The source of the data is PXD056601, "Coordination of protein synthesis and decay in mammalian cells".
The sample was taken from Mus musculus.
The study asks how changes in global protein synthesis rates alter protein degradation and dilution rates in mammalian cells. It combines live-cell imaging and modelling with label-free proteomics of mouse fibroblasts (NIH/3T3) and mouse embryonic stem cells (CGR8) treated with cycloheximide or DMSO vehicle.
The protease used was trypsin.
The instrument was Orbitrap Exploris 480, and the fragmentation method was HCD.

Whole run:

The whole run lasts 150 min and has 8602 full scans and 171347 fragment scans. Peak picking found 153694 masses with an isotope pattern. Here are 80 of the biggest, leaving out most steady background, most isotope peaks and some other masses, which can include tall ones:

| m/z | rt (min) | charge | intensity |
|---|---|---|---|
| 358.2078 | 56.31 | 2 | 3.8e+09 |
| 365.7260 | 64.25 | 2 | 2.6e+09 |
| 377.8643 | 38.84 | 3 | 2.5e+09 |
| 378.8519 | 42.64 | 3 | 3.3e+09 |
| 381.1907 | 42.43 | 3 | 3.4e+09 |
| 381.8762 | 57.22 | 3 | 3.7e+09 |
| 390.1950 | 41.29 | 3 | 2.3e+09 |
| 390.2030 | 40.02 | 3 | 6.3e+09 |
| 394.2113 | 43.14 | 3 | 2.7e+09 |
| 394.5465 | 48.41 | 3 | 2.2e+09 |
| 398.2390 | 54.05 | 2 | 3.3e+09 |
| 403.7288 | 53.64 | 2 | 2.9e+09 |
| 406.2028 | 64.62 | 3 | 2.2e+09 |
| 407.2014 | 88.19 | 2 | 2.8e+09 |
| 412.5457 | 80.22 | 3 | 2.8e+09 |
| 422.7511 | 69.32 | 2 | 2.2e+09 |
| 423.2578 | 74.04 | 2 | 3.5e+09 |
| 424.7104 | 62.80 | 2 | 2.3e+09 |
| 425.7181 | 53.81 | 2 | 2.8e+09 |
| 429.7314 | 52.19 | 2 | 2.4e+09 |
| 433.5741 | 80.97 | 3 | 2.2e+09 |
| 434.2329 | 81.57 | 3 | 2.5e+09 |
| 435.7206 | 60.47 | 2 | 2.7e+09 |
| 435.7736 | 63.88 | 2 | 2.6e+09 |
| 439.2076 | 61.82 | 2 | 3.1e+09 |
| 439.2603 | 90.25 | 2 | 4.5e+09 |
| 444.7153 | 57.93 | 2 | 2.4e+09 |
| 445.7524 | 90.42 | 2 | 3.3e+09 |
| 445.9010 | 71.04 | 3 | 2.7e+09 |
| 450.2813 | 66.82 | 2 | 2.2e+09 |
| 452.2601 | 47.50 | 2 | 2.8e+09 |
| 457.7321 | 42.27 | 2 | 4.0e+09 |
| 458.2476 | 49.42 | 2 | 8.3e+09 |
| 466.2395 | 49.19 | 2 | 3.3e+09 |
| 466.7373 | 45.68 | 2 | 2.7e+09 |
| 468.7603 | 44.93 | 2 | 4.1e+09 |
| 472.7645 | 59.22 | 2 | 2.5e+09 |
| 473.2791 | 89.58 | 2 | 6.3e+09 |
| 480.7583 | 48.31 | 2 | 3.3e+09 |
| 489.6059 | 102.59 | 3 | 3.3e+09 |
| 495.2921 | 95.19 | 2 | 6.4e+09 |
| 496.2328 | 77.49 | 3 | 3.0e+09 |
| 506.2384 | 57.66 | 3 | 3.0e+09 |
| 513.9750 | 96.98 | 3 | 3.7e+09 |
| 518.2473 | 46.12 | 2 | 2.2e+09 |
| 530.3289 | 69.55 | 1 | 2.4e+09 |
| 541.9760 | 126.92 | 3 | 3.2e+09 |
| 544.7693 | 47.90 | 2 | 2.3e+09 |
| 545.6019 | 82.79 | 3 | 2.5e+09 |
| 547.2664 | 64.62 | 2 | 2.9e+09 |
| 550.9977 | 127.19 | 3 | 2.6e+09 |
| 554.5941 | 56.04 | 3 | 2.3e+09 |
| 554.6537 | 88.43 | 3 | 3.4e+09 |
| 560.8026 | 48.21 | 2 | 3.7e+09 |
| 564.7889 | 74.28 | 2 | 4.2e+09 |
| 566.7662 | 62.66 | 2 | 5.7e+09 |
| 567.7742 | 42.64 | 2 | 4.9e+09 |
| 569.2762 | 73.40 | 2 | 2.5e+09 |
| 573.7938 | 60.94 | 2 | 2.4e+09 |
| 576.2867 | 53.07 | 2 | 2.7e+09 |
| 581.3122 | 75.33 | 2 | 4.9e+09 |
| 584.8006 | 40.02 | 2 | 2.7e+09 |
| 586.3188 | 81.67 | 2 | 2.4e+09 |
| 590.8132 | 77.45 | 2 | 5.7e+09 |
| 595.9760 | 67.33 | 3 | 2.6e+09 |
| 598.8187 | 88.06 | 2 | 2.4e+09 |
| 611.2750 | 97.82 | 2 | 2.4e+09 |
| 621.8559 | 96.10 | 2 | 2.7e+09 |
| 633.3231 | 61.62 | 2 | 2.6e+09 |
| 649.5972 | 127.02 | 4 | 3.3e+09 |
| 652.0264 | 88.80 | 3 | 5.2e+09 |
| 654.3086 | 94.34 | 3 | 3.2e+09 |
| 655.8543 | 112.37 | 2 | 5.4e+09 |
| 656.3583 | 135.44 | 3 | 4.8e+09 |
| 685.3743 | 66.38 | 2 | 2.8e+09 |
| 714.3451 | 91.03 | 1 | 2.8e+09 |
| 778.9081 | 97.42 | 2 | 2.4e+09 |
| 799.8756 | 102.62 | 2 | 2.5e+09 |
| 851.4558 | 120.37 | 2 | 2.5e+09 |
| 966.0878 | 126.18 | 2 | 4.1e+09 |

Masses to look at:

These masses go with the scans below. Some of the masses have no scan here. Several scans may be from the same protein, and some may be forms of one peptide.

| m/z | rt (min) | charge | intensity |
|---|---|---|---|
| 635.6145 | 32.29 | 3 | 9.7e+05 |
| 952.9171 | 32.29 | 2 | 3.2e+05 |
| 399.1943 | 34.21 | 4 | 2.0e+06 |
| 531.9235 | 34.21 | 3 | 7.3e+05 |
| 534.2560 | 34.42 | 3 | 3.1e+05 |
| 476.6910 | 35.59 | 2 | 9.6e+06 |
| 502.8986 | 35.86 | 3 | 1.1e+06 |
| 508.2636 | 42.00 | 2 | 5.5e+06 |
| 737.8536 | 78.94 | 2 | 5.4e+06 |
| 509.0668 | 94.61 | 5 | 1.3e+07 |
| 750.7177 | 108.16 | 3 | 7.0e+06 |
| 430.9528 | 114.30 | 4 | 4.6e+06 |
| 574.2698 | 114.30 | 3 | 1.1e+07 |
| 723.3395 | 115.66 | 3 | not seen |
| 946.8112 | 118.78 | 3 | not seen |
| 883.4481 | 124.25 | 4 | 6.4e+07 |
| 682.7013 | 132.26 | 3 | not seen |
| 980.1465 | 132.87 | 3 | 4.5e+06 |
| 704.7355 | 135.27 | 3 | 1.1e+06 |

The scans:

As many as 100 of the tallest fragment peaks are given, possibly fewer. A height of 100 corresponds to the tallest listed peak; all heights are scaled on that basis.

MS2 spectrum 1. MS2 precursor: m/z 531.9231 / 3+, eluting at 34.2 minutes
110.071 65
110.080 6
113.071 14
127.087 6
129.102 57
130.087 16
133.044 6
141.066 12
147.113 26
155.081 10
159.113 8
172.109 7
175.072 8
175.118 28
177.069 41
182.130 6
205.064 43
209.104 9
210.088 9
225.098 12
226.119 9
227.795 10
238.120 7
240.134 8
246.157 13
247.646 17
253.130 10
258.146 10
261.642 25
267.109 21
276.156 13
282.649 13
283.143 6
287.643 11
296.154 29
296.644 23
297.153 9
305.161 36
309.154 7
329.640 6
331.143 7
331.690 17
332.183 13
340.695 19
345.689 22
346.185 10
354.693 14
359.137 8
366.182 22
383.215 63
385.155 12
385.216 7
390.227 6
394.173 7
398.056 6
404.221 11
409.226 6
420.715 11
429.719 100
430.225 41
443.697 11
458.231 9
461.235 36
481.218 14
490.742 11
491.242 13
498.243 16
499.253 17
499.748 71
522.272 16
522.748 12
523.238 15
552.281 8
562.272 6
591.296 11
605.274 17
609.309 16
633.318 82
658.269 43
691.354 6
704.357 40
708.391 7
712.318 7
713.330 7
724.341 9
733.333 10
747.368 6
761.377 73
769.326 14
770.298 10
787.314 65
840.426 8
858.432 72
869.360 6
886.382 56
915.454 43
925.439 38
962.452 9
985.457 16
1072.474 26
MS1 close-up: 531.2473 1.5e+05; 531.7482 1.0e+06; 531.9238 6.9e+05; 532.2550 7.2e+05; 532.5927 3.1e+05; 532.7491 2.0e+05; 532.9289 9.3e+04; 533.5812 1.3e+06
Ranked matches:
1. KANAHSVVEC(cam)DHAR [99%]
From: Kinesin-like protein KIF11 (Kif11, Q6P9P6)
Peak labels:
imm H	110.071
imm C(cam)	133.044
y1	175.118
b2-H2O	182.130
y2	246.157
b5-NH3 2+	253.130
b5 2+	261.642
b6-H2O 2+	296.154
b6-NH3 2+	296.644
b3-NH3	297.153
b6 2+	305.161
y5 2+	329.640
b7-H2O 2+	345.689
b7-NH3 2+	346.185
b7 2+	354.693
y3-NH3	366.182
y3	383.215
y6-H2O 2+	385.155
b4	385.216
b8 2+	404.221
y7 2+	443.697
y4-NH3	481.218
y4	498.243
b5	522.272
b6-H2O	591.296
y10 2+	605.274
b6	609.309
y5	658.269
b7-NH3	691.354
b7	708.391
y13-H2O 2+	724.341
y13 2+	733.333
y6-NH3	770.298
y6	787.314
y7-NH3	869.360
y7	886.382
y8	985.457
y9	1072.474
Likely co-fragmented peptide: M(ox)GPGATAGGAEK (2+), giving y1 147.113, b2 205.064, y2 276.156, b4 359.137, y5 461.235, y7 633.318, y8 704.357, y9 761.377, y10 858.432, y11 915.454

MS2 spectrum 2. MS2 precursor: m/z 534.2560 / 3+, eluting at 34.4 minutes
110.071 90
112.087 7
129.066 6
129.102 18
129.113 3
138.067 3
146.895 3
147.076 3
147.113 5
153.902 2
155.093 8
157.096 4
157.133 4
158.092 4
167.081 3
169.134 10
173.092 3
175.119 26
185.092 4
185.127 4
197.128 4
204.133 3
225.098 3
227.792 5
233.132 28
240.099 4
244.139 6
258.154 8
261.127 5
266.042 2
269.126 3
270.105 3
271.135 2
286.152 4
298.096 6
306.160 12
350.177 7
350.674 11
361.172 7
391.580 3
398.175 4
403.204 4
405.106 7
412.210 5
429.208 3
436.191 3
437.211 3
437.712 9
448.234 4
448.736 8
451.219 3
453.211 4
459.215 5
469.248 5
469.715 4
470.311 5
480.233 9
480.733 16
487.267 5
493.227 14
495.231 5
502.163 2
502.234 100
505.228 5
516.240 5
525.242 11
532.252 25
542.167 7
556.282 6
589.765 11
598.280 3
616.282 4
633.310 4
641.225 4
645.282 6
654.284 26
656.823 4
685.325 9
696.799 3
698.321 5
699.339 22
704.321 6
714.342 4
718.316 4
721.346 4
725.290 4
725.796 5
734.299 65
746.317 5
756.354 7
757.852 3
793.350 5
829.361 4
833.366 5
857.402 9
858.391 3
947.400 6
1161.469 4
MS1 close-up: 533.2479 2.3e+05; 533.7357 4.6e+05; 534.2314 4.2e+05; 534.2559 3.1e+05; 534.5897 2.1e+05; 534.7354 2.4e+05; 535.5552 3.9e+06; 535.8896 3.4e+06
Ranked matches:
1. VPSSGSTQTAESHQGK [99%]
From: Calcineurin-binding protein cabin-1 (Cabin1, G3X8Q1)
Peak labels:
imm H	110.071
y1-H2O	129.102
y1	147.113
a2	169.134
b2	197.128
y2	204.133
y8 2+	429.208
y4	469.248
y5	556.282
b7-H2O	598.280
b7	616.282
y6	685.325
y7	756.354
y8	857.402

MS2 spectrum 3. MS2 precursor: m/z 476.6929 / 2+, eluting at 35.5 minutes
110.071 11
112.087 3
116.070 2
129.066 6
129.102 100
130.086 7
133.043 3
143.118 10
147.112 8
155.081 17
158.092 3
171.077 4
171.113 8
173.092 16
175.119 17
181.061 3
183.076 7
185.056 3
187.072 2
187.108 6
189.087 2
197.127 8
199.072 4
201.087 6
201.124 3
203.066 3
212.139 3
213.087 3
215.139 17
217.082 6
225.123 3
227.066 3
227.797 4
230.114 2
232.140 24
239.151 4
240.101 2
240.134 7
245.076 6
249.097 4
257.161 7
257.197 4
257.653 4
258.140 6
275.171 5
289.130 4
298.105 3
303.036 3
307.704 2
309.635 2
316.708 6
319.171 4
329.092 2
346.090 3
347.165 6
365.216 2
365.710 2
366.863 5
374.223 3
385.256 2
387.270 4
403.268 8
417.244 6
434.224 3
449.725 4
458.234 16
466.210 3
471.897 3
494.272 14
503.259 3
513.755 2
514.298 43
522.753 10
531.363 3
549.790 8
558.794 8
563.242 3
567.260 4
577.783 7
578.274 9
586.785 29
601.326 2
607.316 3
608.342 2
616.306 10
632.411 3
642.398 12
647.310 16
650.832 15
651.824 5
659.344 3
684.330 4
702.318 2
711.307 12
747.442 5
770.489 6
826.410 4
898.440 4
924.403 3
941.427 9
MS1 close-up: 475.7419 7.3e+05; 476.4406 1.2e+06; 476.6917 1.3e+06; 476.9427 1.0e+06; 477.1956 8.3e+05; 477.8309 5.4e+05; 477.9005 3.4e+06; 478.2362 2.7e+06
Ranked matches:
1. SDC(cam)SVDGGR [35%]
From: LEK1 (Cenpf, Q155P7), if the peptide is right
Peak labels:
imm R-NH3	112.087
imm C(cam)	133.043
y1-NH3	158.092
y1	175.119
b2-H2O	185.056
b2	203.066
y2	232.140
y5	503.259

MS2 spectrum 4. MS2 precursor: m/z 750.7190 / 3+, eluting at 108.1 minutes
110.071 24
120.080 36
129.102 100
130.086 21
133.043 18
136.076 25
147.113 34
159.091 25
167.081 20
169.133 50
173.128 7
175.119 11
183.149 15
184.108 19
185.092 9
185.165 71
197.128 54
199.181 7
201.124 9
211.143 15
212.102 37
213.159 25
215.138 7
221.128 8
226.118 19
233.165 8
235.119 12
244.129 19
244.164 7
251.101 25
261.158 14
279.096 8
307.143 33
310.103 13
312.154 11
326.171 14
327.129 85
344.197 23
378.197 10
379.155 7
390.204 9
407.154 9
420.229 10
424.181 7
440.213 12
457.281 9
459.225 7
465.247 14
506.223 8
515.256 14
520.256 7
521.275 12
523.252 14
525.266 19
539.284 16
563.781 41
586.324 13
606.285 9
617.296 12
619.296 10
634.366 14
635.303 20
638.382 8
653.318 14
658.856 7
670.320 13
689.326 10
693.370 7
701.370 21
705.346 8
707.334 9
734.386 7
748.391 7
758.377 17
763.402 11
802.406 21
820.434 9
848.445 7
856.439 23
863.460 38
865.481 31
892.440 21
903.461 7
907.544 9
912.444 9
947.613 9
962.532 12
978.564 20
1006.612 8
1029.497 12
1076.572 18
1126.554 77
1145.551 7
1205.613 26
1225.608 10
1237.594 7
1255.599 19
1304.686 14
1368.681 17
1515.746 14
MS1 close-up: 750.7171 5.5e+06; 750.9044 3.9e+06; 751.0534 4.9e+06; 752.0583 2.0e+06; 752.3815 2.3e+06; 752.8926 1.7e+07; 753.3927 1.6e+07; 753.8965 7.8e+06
Ranked matches:
1. VLPNDPVFLEPHEELTLC(cam)K [99%]
From: Cyclin-H (Ccnh, Q61458)
Peak labels:
imm H	110.071
imm F	120.080
y1-H2O	129.102
y1-NH3	130.086
imm C(cam)	133.043
y1	147.113
a2	185.165
b2	213.159
y2	307.143
internal-DPV	312.154
internal-PND	327.129
internal-PVF	344.197
internal-FLE	390.204
y3	420.229
internal-PNDP	424.181
internal-LPND	440.213
internal-PVFL	457.281
internal-DPVF	459.225
y8 2+	515.256
y4	521.275
internal-PNDPV	523.252
b5	539.284
y9 2+	563.781
internal-PVFLE	586.324
internal-PHEEL	606.285
y10-H2O 2+	619.296
internal-PNDPVF	670.320
internal-PHEELT	707.334
y12 2+	758.377
y6	763.402
y14 2+	856.439
y7	892.440
y8	1029.497
y9	1126.554
y10-H2O	1237.594
y10	1255.599
y11	1368.681
y12	1515.746
Likely co-fragmented peptide: VPVENVLGEVGGGFK (2+), giving b2 197.128, y5 465.247, y9 863.460, y10 962.532, y11 1076.572, y12 1205.613, y13 1304.686

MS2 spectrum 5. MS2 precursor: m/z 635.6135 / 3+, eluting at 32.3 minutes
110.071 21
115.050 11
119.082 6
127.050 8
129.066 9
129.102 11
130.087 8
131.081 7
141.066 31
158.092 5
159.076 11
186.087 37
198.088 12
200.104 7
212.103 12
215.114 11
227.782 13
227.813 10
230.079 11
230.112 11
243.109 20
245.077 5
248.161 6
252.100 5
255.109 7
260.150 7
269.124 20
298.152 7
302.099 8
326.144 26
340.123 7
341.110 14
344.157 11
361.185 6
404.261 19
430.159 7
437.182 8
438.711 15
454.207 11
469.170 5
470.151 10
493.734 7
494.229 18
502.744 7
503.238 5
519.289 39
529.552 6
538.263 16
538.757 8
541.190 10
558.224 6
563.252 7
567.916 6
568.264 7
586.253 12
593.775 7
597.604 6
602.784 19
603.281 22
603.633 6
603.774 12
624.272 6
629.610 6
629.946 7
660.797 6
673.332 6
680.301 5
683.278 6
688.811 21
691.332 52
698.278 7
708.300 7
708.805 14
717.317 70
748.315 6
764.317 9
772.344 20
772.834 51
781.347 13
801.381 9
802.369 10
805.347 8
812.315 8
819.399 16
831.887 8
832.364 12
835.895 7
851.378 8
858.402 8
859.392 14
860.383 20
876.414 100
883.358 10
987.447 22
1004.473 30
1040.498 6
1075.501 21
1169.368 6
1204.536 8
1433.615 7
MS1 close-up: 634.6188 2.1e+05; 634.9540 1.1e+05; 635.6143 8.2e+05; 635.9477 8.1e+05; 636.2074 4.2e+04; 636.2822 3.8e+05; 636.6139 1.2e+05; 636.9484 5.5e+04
Ranked matches:
1. GGAGTQGGDEAQGQGDDRTK [99%]
From: E3 ubiquitin-protein ligase TRIM56 (Trim56, Q80VI1)
Peak labels:
b2	115.050
internal-GA	129.066
y1-H2O	129.102
y1-NH3	130.087
internal-GT-CO	131.081
internal-GT-H2O	141.066
a3	158.092
internal-GT	159.076
b3	186.087
internal-AQ	200.104
internal-TQ-H2O	212.103
a4	215.114
internal-GGD	230.079
internal-TQ	230.112
b4	243.109
internal-DE	245.077
y2	248.161
y4 2+	260.150
internal-GDE	302.099
b5-H2O	326.144
b5	344.157
y3	404.261
y8 2+	438.711
b6-H2O	454.207
y9-H2O 2+	493.734
y9-NH3 2+	494.229
y9 2+	502.744
y4	519.289
y10 2+	538.263
b8	586.253
y11-H2O 2+	593.775
y18 3+	597.604
y11 2+	602.784
y11 2+ 13C	603.281
precursor-H2O 3+	629.610
precursor-NH3 3+	629.946
y6-H2O	673.332
y13-NH3 2+	680.301
b9-H2O	683.278
y13 2+	688.811
y6	691.332
y14-H2O 2+	708.300
y14-NH3 2+	708.805
y14 2+	717.317
y15-H2O 2+	772.344
y15-NH3 2+	772.834
y15 2+	781.347
y7-H2O	801.381
y7-NH3	802.369
b10-H2O	812.315
y7	819.399
y17-H2O 2+	851.378
y8-H2O	858.402
y8-NH3	859.392
y17 2+	860.383
y8	876.414
b11-H2O	883.358
y9-NH3	987.447
y9	1004.473
y10	1075.501
y11	1204.536
y14	1433.615

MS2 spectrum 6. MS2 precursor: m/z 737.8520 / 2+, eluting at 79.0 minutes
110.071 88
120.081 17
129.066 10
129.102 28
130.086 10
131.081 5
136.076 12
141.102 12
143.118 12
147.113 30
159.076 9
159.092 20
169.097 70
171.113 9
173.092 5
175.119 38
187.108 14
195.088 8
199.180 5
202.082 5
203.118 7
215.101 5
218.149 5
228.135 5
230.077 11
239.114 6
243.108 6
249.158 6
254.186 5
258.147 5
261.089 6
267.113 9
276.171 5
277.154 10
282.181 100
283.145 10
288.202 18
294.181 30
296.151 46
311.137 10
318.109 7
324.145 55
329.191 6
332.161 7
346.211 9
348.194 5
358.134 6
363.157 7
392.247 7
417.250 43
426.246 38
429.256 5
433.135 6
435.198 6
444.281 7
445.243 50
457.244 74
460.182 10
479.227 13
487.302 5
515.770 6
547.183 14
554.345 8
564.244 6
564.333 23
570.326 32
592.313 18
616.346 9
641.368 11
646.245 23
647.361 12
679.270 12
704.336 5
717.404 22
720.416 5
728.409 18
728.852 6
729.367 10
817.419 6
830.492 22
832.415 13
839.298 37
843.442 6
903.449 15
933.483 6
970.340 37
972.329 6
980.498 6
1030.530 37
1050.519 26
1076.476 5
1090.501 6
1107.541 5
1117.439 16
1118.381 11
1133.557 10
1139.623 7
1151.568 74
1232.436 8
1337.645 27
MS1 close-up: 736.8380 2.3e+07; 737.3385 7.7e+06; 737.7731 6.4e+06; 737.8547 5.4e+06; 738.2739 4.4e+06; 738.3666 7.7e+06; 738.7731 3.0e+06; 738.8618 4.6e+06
Ranked matches:
1. HWTFASEEQLAR [90%]
From: Cyclin-H (Ccnh, Q61458)
Peak labels:
imm H	110.071
imm F	120.081
imm W	159.092
y1	175.119
a2	296.151
b2	324.145
y4	487.302
y5	616.346
precursor-H2O 2+	728.852
y7	832.415
y8	903.449
y9	1050.519
y10-H2O	1133.557
y10	1151.568
y11	1337.645
Likely co-fragmented peptide: GANDFMC(cam)DEMER (2+), giving b2 129.066, b3 243.108, b4 358.134, y3 435.198, y4 564.244, y5 679.270, y6 839.298, y7 970.340, y9 1232.436

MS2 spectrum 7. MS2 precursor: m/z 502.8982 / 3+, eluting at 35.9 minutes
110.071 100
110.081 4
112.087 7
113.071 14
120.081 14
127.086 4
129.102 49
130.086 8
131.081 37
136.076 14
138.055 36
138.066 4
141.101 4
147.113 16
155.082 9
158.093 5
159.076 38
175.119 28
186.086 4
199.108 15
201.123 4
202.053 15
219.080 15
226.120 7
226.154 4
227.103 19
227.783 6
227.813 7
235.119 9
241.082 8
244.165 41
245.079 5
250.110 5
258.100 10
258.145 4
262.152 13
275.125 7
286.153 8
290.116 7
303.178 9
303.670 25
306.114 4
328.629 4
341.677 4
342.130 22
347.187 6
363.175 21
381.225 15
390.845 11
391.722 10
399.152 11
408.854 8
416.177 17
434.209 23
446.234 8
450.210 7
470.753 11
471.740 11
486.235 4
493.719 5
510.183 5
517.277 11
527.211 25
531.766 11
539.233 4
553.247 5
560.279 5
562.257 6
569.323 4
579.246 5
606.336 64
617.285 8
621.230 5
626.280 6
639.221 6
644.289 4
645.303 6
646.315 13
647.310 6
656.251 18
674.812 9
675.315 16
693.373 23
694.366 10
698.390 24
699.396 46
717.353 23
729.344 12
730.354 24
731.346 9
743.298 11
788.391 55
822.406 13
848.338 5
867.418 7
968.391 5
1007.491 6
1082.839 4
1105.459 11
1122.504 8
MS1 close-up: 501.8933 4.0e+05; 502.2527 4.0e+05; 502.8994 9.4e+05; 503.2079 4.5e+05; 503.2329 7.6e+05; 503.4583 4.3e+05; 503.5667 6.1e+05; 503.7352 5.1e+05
Ranked matches:
1. ASPEDGQESPQHPK [99%]
From: Calcineurin-binding protein cabin-1 (Cabin1, G3X8Q1)
Peak labels:
imm H	110.071
y1-H2O	129.102
y1-NH3	130.086
a2	131.081
y1	147.113
b2	159.076
y2-H2O	226.154
y2	244.165
y5 2+	303.670
internal-PED	342.130
y6 2+	347.187
internal-PQH	363.175
y3	381.225
internal-PEDG	399.152
y12 3+	450.210
internal-PEDGQ	527.211
y10-NH3 2+	553.247
y5	606.336
y11-H2O 2+	617.285
y11 2+	626.280
internal-PEDGQE	656.251
y12 2+	674.812
y6	693.373
y7	822.406
y9	1007.491
y10	1122.504

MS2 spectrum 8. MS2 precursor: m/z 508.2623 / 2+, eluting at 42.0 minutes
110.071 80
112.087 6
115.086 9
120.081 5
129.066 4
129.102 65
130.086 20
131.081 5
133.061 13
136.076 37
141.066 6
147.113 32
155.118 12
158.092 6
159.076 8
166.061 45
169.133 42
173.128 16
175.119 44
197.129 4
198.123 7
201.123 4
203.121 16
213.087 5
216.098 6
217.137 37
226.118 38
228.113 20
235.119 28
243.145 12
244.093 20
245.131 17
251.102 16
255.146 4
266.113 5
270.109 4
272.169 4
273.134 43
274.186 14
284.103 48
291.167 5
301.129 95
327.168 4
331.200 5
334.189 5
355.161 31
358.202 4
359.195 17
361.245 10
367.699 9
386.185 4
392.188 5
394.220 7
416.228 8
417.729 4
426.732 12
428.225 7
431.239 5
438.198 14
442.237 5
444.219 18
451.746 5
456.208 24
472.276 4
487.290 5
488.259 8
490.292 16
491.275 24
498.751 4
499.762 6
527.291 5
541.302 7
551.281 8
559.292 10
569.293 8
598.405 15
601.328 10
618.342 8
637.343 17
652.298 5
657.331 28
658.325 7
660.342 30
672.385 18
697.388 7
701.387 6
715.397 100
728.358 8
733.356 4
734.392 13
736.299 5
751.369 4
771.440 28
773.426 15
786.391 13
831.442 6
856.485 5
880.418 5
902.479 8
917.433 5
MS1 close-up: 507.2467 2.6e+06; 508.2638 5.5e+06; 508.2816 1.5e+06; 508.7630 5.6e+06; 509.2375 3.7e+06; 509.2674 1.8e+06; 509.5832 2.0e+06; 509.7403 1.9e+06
Ranked matches:
1. YHPQETLK [99%]
From: Nuclear factor 1 A-type (Nfia, Q02780)
Peak labels:
imm H	110.071
y1-H2O	129.102
y1-NH3	130.086
imm Y	136.076
y1	147.113
a2	273.134
b2	301.129
internal-PQE	355.161
y6 2+	358.202
y3	361.245
y7-H2O 2+	417.729
y7 2+	426.732
internal-PQET	456.208
y4-H2O	472.276
internal-PQETL	569.293
y5	618.342
y6-H2O	697.388
y6	715.397
Likely co-fragmented peptide: VMMQVHGSK (2+), giving y3 291.167, y4 428.225, y5 527.291, y7 786.391, y8 917.433

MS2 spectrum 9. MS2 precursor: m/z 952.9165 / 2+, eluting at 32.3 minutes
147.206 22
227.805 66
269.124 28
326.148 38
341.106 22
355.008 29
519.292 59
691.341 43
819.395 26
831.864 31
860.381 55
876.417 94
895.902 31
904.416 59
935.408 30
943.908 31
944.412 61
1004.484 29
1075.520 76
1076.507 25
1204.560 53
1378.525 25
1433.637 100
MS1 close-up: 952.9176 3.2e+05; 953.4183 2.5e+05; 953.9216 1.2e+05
Same neutral mass as scan 5, in a different charge state and at about the same time. Recurring here: scan 5's y6, y7, y8, y9, y10, y11, y14 and y17 2+.
Ranked matches:
1. GGAGTQGGDEAQGQGDDRTK [99%]
From: E3 ubiquitin-protein ligase TRIM56 (Trim56, Q80VI1)
Peak labels:
b5-H2O	326.148
y4	519.292
y6	691.341
y7	819.395
y16 2+	831.864
y17 2+	860.381
y8	876.417
y18 2+	895.902
precursor-H2O 2+	943.908
precursor-NH3 2+	944.412
y9	1004.484
y10	1075.520
y11	1204.560
y14	1433.637

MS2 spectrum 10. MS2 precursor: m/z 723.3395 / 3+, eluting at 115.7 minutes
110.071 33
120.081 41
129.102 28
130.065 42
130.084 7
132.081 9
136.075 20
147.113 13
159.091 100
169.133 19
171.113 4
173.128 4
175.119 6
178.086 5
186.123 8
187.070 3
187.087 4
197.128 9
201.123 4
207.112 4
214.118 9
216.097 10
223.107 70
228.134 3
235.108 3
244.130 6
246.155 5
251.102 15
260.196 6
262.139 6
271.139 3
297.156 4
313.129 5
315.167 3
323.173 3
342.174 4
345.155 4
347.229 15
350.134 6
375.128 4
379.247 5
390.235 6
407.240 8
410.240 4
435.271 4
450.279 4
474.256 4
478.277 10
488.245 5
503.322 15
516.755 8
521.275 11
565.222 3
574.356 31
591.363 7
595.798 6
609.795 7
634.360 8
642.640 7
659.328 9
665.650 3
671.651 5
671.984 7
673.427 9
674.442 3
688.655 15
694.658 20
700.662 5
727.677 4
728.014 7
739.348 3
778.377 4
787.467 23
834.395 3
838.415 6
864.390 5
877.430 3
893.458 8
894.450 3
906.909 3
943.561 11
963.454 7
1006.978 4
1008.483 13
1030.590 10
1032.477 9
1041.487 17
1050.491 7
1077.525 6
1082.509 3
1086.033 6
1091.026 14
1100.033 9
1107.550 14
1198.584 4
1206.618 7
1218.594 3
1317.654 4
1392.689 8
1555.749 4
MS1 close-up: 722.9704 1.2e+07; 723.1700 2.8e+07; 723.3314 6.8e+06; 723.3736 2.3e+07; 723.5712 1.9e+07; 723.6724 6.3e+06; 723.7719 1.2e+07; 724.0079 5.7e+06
Ranked matches:
1. SYFSQYGEVVDC(cam)VIMKDK [99%]
From: DAZ-associated protein 1 (Dazap1, Q9JII5)
Peak labels:
imm F	120.081
y1-H2O	129.102
y1-NH3	130.084
imm Y	136.075
y1	147.113
a2	223.107
y2-H2O	244.130
b2	251.102
y2	262.139
internal-YGE	350.134
y3	390.235
y4	521.275
y5	634.360
y11-H2O 2+	659.328
y13 2+	778.377
y7	893.458
y8	1008.483
y17-NH3 2+	1032.477
y9	1107.550
y10	1206.618
y11-H2O	1317.654
y12	1392.689
y13	1555.749
Likely co-fragmented peptide: LGVHALSC(cam)HGWVLGEHGDSSVPVWSGVNVAGVSLK (5+), giving b2 171.113, y2 260.196, y3 347.229, b4 407.240, b5 478.277, y5 503.322, y6 574.356, b6 591.363, y7 673.427, y8 787.467, y10 943.561, y11 1030.590

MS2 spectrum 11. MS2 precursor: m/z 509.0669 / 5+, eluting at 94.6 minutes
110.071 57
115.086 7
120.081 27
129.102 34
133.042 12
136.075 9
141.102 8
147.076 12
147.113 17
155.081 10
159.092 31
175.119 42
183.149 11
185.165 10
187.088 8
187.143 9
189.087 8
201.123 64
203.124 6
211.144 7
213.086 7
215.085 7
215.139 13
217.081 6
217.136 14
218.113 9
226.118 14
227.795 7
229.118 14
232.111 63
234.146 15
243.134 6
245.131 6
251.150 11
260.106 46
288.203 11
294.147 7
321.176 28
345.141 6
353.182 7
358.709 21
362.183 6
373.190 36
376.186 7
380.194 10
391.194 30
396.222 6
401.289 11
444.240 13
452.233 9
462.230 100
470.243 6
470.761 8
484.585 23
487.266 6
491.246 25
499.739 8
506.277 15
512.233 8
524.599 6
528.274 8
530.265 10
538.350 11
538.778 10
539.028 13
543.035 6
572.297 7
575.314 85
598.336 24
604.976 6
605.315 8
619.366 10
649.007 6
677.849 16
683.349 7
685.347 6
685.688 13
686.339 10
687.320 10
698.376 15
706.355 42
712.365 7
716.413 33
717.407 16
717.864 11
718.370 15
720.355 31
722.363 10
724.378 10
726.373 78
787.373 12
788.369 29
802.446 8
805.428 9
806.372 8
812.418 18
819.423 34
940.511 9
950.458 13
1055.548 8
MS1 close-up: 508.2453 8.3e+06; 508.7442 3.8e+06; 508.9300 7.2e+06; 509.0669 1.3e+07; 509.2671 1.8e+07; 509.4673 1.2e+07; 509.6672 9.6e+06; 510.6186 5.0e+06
Ranked matches:
1. C(cam)VLPQLELHPGLEDKNC(cam)HLLR [99%]
From: E3 ubiquitin-protein ligase TRIM56 (Trim56, Q80VI1)
Peak labels:
imm H	110.071
a1	133.042
y1	175.119
a2	232.111
b2	260.106
y2	288.203
internal-ELH-H2O	362.183
b3	373.190
internal-ELH	380.194
y3	401.289
y11 3+	452.233
b4	470.243
y7 2+	470.761
y12 3+	484.585
internal-PGLED	512.233
y8 2+	528.274
y4	538.350
y11 2+	677.849
y5	698.376
y12-NH3 2+	717.864
y12-NH3 2+ 13C	718.370
y12 2+	726.373
y6	812.418
y7	940.511
y8	1055.548
Likely co-fragmented peptide: TDKVFEVMLATDR (3+), giving b2 217.081, y3 391.194, y4 462.230, y5 575.314, y6 706.355, b6 720.355, y7 805.428, b7 819.423, b8 950.458

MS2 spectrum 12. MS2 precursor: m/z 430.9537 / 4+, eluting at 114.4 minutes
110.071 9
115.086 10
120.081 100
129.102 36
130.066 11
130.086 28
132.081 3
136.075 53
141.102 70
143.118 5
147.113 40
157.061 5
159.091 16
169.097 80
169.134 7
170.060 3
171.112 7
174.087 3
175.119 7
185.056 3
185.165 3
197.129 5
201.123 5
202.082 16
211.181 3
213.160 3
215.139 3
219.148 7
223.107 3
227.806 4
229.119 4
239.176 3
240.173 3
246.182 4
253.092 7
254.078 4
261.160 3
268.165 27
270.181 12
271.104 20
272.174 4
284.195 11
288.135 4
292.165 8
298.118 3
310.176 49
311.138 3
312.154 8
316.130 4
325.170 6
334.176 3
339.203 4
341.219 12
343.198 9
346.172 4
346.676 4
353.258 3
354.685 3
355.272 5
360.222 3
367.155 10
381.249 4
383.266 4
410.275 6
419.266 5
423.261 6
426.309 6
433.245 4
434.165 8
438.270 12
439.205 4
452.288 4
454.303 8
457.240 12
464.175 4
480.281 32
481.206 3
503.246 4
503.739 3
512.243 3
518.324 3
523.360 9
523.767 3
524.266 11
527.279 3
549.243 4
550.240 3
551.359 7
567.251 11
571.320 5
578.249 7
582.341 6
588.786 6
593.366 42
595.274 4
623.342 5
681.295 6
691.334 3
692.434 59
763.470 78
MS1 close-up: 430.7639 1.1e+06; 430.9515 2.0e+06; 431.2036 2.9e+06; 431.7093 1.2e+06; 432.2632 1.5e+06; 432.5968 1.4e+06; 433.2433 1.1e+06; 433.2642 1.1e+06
Ranked matches:
1. NSNC(cam)FVEWIPNNVK [90%]
From: Tubulin beta-1 chain (Tubb1, A2AQ07)
Peak labels:
imm F	120.081
y1-H2O	129.102
y1-NH3	130.086
y1	147.113
imm W	159.091
a2	174.087
b2-NH3	185.056
b2	202.082
y2	246.182
a3	288.135
b3-H2O	298.118
b3	316.130
y3-NH3	343.198
y3	360.222
y4-NH3	457.240
y5	571.320
y10 2+	623.342

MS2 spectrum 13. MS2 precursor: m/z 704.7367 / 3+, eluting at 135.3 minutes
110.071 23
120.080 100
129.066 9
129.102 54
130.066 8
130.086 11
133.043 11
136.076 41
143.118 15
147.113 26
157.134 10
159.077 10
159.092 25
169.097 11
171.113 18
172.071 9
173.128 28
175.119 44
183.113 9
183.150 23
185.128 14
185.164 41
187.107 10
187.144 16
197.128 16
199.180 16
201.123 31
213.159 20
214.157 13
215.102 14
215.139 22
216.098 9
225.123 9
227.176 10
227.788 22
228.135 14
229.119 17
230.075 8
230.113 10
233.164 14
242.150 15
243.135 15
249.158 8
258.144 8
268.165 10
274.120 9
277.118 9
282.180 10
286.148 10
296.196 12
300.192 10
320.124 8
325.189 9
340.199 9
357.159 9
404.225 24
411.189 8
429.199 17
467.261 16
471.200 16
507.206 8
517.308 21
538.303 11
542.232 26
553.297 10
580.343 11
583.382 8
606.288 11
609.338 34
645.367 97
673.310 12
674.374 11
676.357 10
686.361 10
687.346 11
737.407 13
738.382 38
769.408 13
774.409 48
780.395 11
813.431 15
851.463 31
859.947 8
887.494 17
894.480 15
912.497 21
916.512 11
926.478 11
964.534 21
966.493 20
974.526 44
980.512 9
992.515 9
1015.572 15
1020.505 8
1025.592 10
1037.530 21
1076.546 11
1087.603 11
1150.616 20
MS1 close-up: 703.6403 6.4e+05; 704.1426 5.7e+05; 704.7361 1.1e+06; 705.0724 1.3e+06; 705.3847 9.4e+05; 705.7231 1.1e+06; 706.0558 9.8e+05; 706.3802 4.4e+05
Ranked matches:
1. VLSLGLEAEILSLEGAITQR [99%]
From: E3 ubiquitin-protein ligase TRIM56 (Trim56, Q80VI1)
Peak labels:
y1	175.119
a2	185.164
b2	213.159
internal-GAI	242.150
internal-SLG	258.144
b3-H2O	282.180
y2-NH3	286.148
b3	300.192
y3	404.225
y4	517.308
b6	583.382
y6	645.367
y7	774.409
y8	887.494
b9	912.497
y9	974.526
b10	1025.592
y10	1087.603

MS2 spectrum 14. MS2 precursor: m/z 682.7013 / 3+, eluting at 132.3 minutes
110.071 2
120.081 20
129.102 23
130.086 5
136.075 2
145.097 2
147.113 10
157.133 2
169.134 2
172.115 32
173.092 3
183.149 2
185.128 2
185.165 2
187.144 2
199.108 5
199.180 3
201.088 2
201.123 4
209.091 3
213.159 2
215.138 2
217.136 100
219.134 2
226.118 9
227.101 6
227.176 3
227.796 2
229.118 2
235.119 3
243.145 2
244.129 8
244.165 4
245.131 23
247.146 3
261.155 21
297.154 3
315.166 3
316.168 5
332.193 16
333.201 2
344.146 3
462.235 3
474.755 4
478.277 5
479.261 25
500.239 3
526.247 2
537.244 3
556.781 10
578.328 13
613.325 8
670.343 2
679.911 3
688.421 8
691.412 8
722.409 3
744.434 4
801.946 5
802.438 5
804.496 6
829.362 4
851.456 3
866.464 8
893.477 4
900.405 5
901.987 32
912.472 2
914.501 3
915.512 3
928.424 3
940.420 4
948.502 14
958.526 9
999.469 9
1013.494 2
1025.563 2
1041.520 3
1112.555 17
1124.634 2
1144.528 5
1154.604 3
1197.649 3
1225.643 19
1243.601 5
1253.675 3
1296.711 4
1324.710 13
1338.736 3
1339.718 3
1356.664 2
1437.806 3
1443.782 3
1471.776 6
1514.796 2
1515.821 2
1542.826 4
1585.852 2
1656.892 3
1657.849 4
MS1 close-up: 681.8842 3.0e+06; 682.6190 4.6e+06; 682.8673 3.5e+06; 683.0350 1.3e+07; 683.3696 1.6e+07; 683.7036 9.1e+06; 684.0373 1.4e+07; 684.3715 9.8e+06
Ranked matches:
1. KQGEGAIWAFRAQVDLEK [65%]
From: E3 ubiquitin-protein ligase TRIM31 (Trim31, Q8R0K2), if the peptide is right
Peak labels:
b2-H2O 2+	120.081
y1-H2O	129.102
y1-NH3	130.086
y1	147.113
b3-NH3	297.154
b9-H2O 2+	462.235
b5	500.239
y7	802.438
y8	958.526
b14	1542.826
y14-H2O	1585.852
b15	1657.849
Likely co-fragmented peptide: MLAEDELRDAVLLVFANK (3+), giving b2 245.131, y2 261.155, b3 316.168, y3 332.193, y4 479.261, y5 578.328, y6 691.412, y7 804.496, b10 1144.528, b11 1243.601

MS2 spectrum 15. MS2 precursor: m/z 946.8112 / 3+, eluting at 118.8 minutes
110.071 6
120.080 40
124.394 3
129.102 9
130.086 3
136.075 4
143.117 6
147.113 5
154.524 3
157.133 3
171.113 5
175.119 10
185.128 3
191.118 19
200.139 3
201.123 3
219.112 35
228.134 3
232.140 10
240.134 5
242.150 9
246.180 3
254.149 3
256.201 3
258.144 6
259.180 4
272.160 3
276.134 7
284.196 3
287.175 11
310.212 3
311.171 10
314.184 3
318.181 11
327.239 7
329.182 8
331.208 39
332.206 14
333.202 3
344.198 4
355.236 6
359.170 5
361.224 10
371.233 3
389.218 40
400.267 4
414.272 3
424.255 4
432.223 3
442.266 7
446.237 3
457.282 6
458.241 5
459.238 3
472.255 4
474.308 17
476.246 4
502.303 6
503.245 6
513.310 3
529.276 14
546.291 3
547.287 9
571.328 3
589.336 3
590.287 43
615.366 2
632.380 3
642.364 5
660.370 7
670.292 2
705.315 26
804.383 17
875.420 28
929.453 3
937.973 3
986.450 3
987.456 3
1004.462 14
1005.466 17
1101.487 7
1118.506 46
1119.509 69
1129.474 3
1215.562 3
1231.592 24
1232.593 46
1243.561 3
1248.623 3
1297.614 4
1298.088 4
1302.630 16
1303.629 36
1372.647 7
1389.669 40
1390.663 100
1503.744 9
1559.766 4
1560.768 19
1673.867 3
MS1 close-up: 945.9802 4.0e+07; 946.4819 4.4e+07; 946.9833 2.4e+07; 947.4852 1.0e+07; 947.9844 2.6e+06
Ranked matches: none found
Several fragments fit a peptide of similar m/z: FALGISAINEAVDSGDVGR (2+), giving y1 175.119, b2 219.112, y2 232.140, y3 331.208, b4 389.218, y4 446.237, b5 502.303, b6 589.336, y6 590.287, b7 660.370, y7 705.315, y8 804.383, y9 875.420, y10 1004.462, y11 1118.506, y12 1231.592, y13 1302.630, y14 1389.669, y16 1559.766

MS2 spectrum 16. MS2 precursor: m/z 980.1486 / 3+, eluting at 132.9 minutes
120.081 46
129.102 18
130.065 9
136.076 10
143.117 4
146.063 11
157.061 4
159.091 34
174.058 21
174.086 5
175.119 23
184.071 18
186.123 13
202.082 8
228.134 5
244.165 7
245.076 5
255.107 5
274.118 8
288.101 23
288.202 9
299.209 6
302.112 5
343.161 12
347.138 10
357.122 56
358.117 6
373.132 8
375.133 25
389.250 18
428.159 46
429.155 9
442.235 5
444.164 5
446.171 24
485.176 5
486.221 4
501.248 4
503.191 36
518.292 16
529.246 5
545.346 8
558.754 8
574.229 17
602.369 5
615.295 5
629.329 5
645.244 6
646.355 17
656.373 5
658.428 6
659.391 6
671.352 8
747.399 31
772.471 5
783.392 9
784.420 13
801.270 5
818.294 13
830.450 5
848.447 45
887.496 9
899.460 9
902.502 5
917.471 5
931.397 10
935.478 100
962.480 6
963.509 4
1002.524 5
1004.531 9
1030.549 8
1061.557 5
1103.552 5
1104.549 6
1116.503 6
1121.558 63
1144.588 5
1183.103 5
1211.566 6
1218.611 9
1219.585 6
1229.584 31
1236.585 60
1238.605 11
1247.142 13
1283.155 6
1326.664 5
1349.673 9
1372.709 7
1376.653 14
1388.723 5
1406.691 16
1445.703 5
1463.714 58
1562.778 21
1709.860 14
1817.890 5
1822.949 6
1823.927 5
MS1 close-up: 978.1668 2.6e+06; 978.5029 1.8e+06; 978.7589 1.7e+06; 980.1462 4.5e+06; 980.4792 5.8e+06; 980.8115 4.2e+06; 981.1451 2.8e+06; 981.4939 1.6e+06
Ranked matches:
1. (ac)-MNSAGADEIGKLFVGGLDWSTTQETLR [99%]
From: DAZ-associated protein 1 (Dazap1, Q9JII5)
Peak labels:
imm F	120.081
a1	146.063
imm W	159.091
b1	174.058
internal-NS-CO	174.086
y1	175.119
internal-NS-H2O	184.071
y3-H2O 2+	186.123
internal-NS	202.082
internal-GGL	228.134
internal-DE	245.076
internal-WS	274.118
b2	288.101
y2	288.202
internal-IGK	299.209
internal-DW	302.112
internal-GGLD	343.161
a3	347.138
b3-H2O	357.122
internal-GADE	373.132
b3	375.133
y3	389.250
b4-H2O	428.159
b4	446.171
b5-H2O	485.176
b5	503.191
y4	518.292
b11 2+	558.754
b6	574.229
b12 2+	615.295
y5-NH3	629.329
y5	646.355
y6	747.399
b8-NH3	801.270
b8	818.294
y7	848.447
y8-H2O	917.471
y8	935.478
y18 2+	1004.531
y9-H2O	1103.552
y9-H2O 13C	1104.549
b11	1116.503
y9	1121.558
y21 2+	1183.103
b12-H2O	1211.566
b12	1229.584
y10	1236.585
y23 2+	1247.142
y11	1349.673
b13	1376.653
y12	1406.691
y13-H2O	1445.703
y13	1463.714
y14	1562.778
y15	1709.860
y16	1822.949

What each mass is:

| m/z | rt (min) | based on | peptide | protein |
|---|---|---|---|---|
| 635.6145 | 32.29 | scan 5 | GGAGTQGGDEAQGQGDDRTK | Trim56 |
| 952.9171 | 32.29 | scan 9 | GGAGTQGGDEAQGQGDDRTK | Trim56 |
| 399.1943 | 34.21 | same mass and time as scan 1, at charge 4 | KANAHSVVEC(cam)DHAR | Kif11 |
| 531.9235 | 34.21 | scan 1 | KANAHSVVEC(cam)DHAR | Kif11 |
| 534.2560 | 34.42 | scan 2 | VPSSGSTQTAESHQGK | Cabin1 |
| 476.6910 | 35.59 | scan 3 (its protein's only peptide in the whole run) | SDC(cam)SVDGGR (only a guess) | Cenpf, if the peptide is right (rests on one peptide) |
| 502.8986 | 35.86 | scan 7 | ASPEDGQESPQHPK | Cabin1 |
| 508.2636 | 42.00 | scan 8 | YHPQETLK | Nfia |
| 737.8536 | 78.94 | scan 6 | HWTFASEEQLAR | Ccnh |
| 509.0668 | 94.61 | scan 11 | C(cam)VLPQLELHPGLEDKNC(cam)HLLR | Trim56 |
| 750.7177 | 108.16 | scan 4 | VLPNDPVFLEPHEELTLC(cam)K | Ccnh |
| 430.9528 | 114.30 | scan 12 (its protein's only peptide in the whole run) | NSNC(cam)FVEWIPNNVK | Tubb1 (rests on one peptide) |
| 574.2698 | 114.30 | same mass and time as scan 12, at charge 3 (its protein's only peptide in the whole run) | NSNC(cam)FVEWIPNNVK | Tubb1 (rests on one peptide) |
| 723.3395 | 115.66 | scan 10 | SYFSQYGEVVDC(cam)VIMKDK | Dazap1 |
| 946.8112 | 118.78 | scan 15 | unlabelled | - |
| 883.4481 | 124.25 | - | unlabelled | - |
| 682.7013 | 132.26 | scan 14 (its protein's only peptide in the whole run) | KQGEGAIWAFRAQVDLEK (uncertain) | Trim31, if the peptide is right (rests on one peptide) |
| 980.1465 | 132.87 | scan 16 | (ac)-MNSAGADEIGKLFVGGLDWSTTQETLR | Dazap1 |
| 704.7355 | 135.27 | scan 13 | VLSLGLEAEILSLEGAITQR | Trim56 |

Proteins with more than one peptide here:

- Scans 2 and 7: 2 peptides of Calcineurin-binding protein cabin-1 (Cabin1, G3X8Q1). These scans cover residues 1694-1707 and 2070-2085 of its 2187 residues.
- Scans 4 and 6: 2 peptides of Cyclin-H (Ccnh, Q61458). These scans cover residues 10-21 and 40-58 of its 323 residues.
- Scans 5, 9, 11 and 13: 3 peptides of E3 ubiquitin-protein ligase TRIM56 (Trim56, Q80VI1). These scans cover residues 312-331, 347-367 and 383-402 of its 734 residues.
- Scans 10 and 16: 2 peptides of DAZ-associated protein 1 (Dazap1, Q9JII5). These scans cover residues 1-45 of its 406 residues.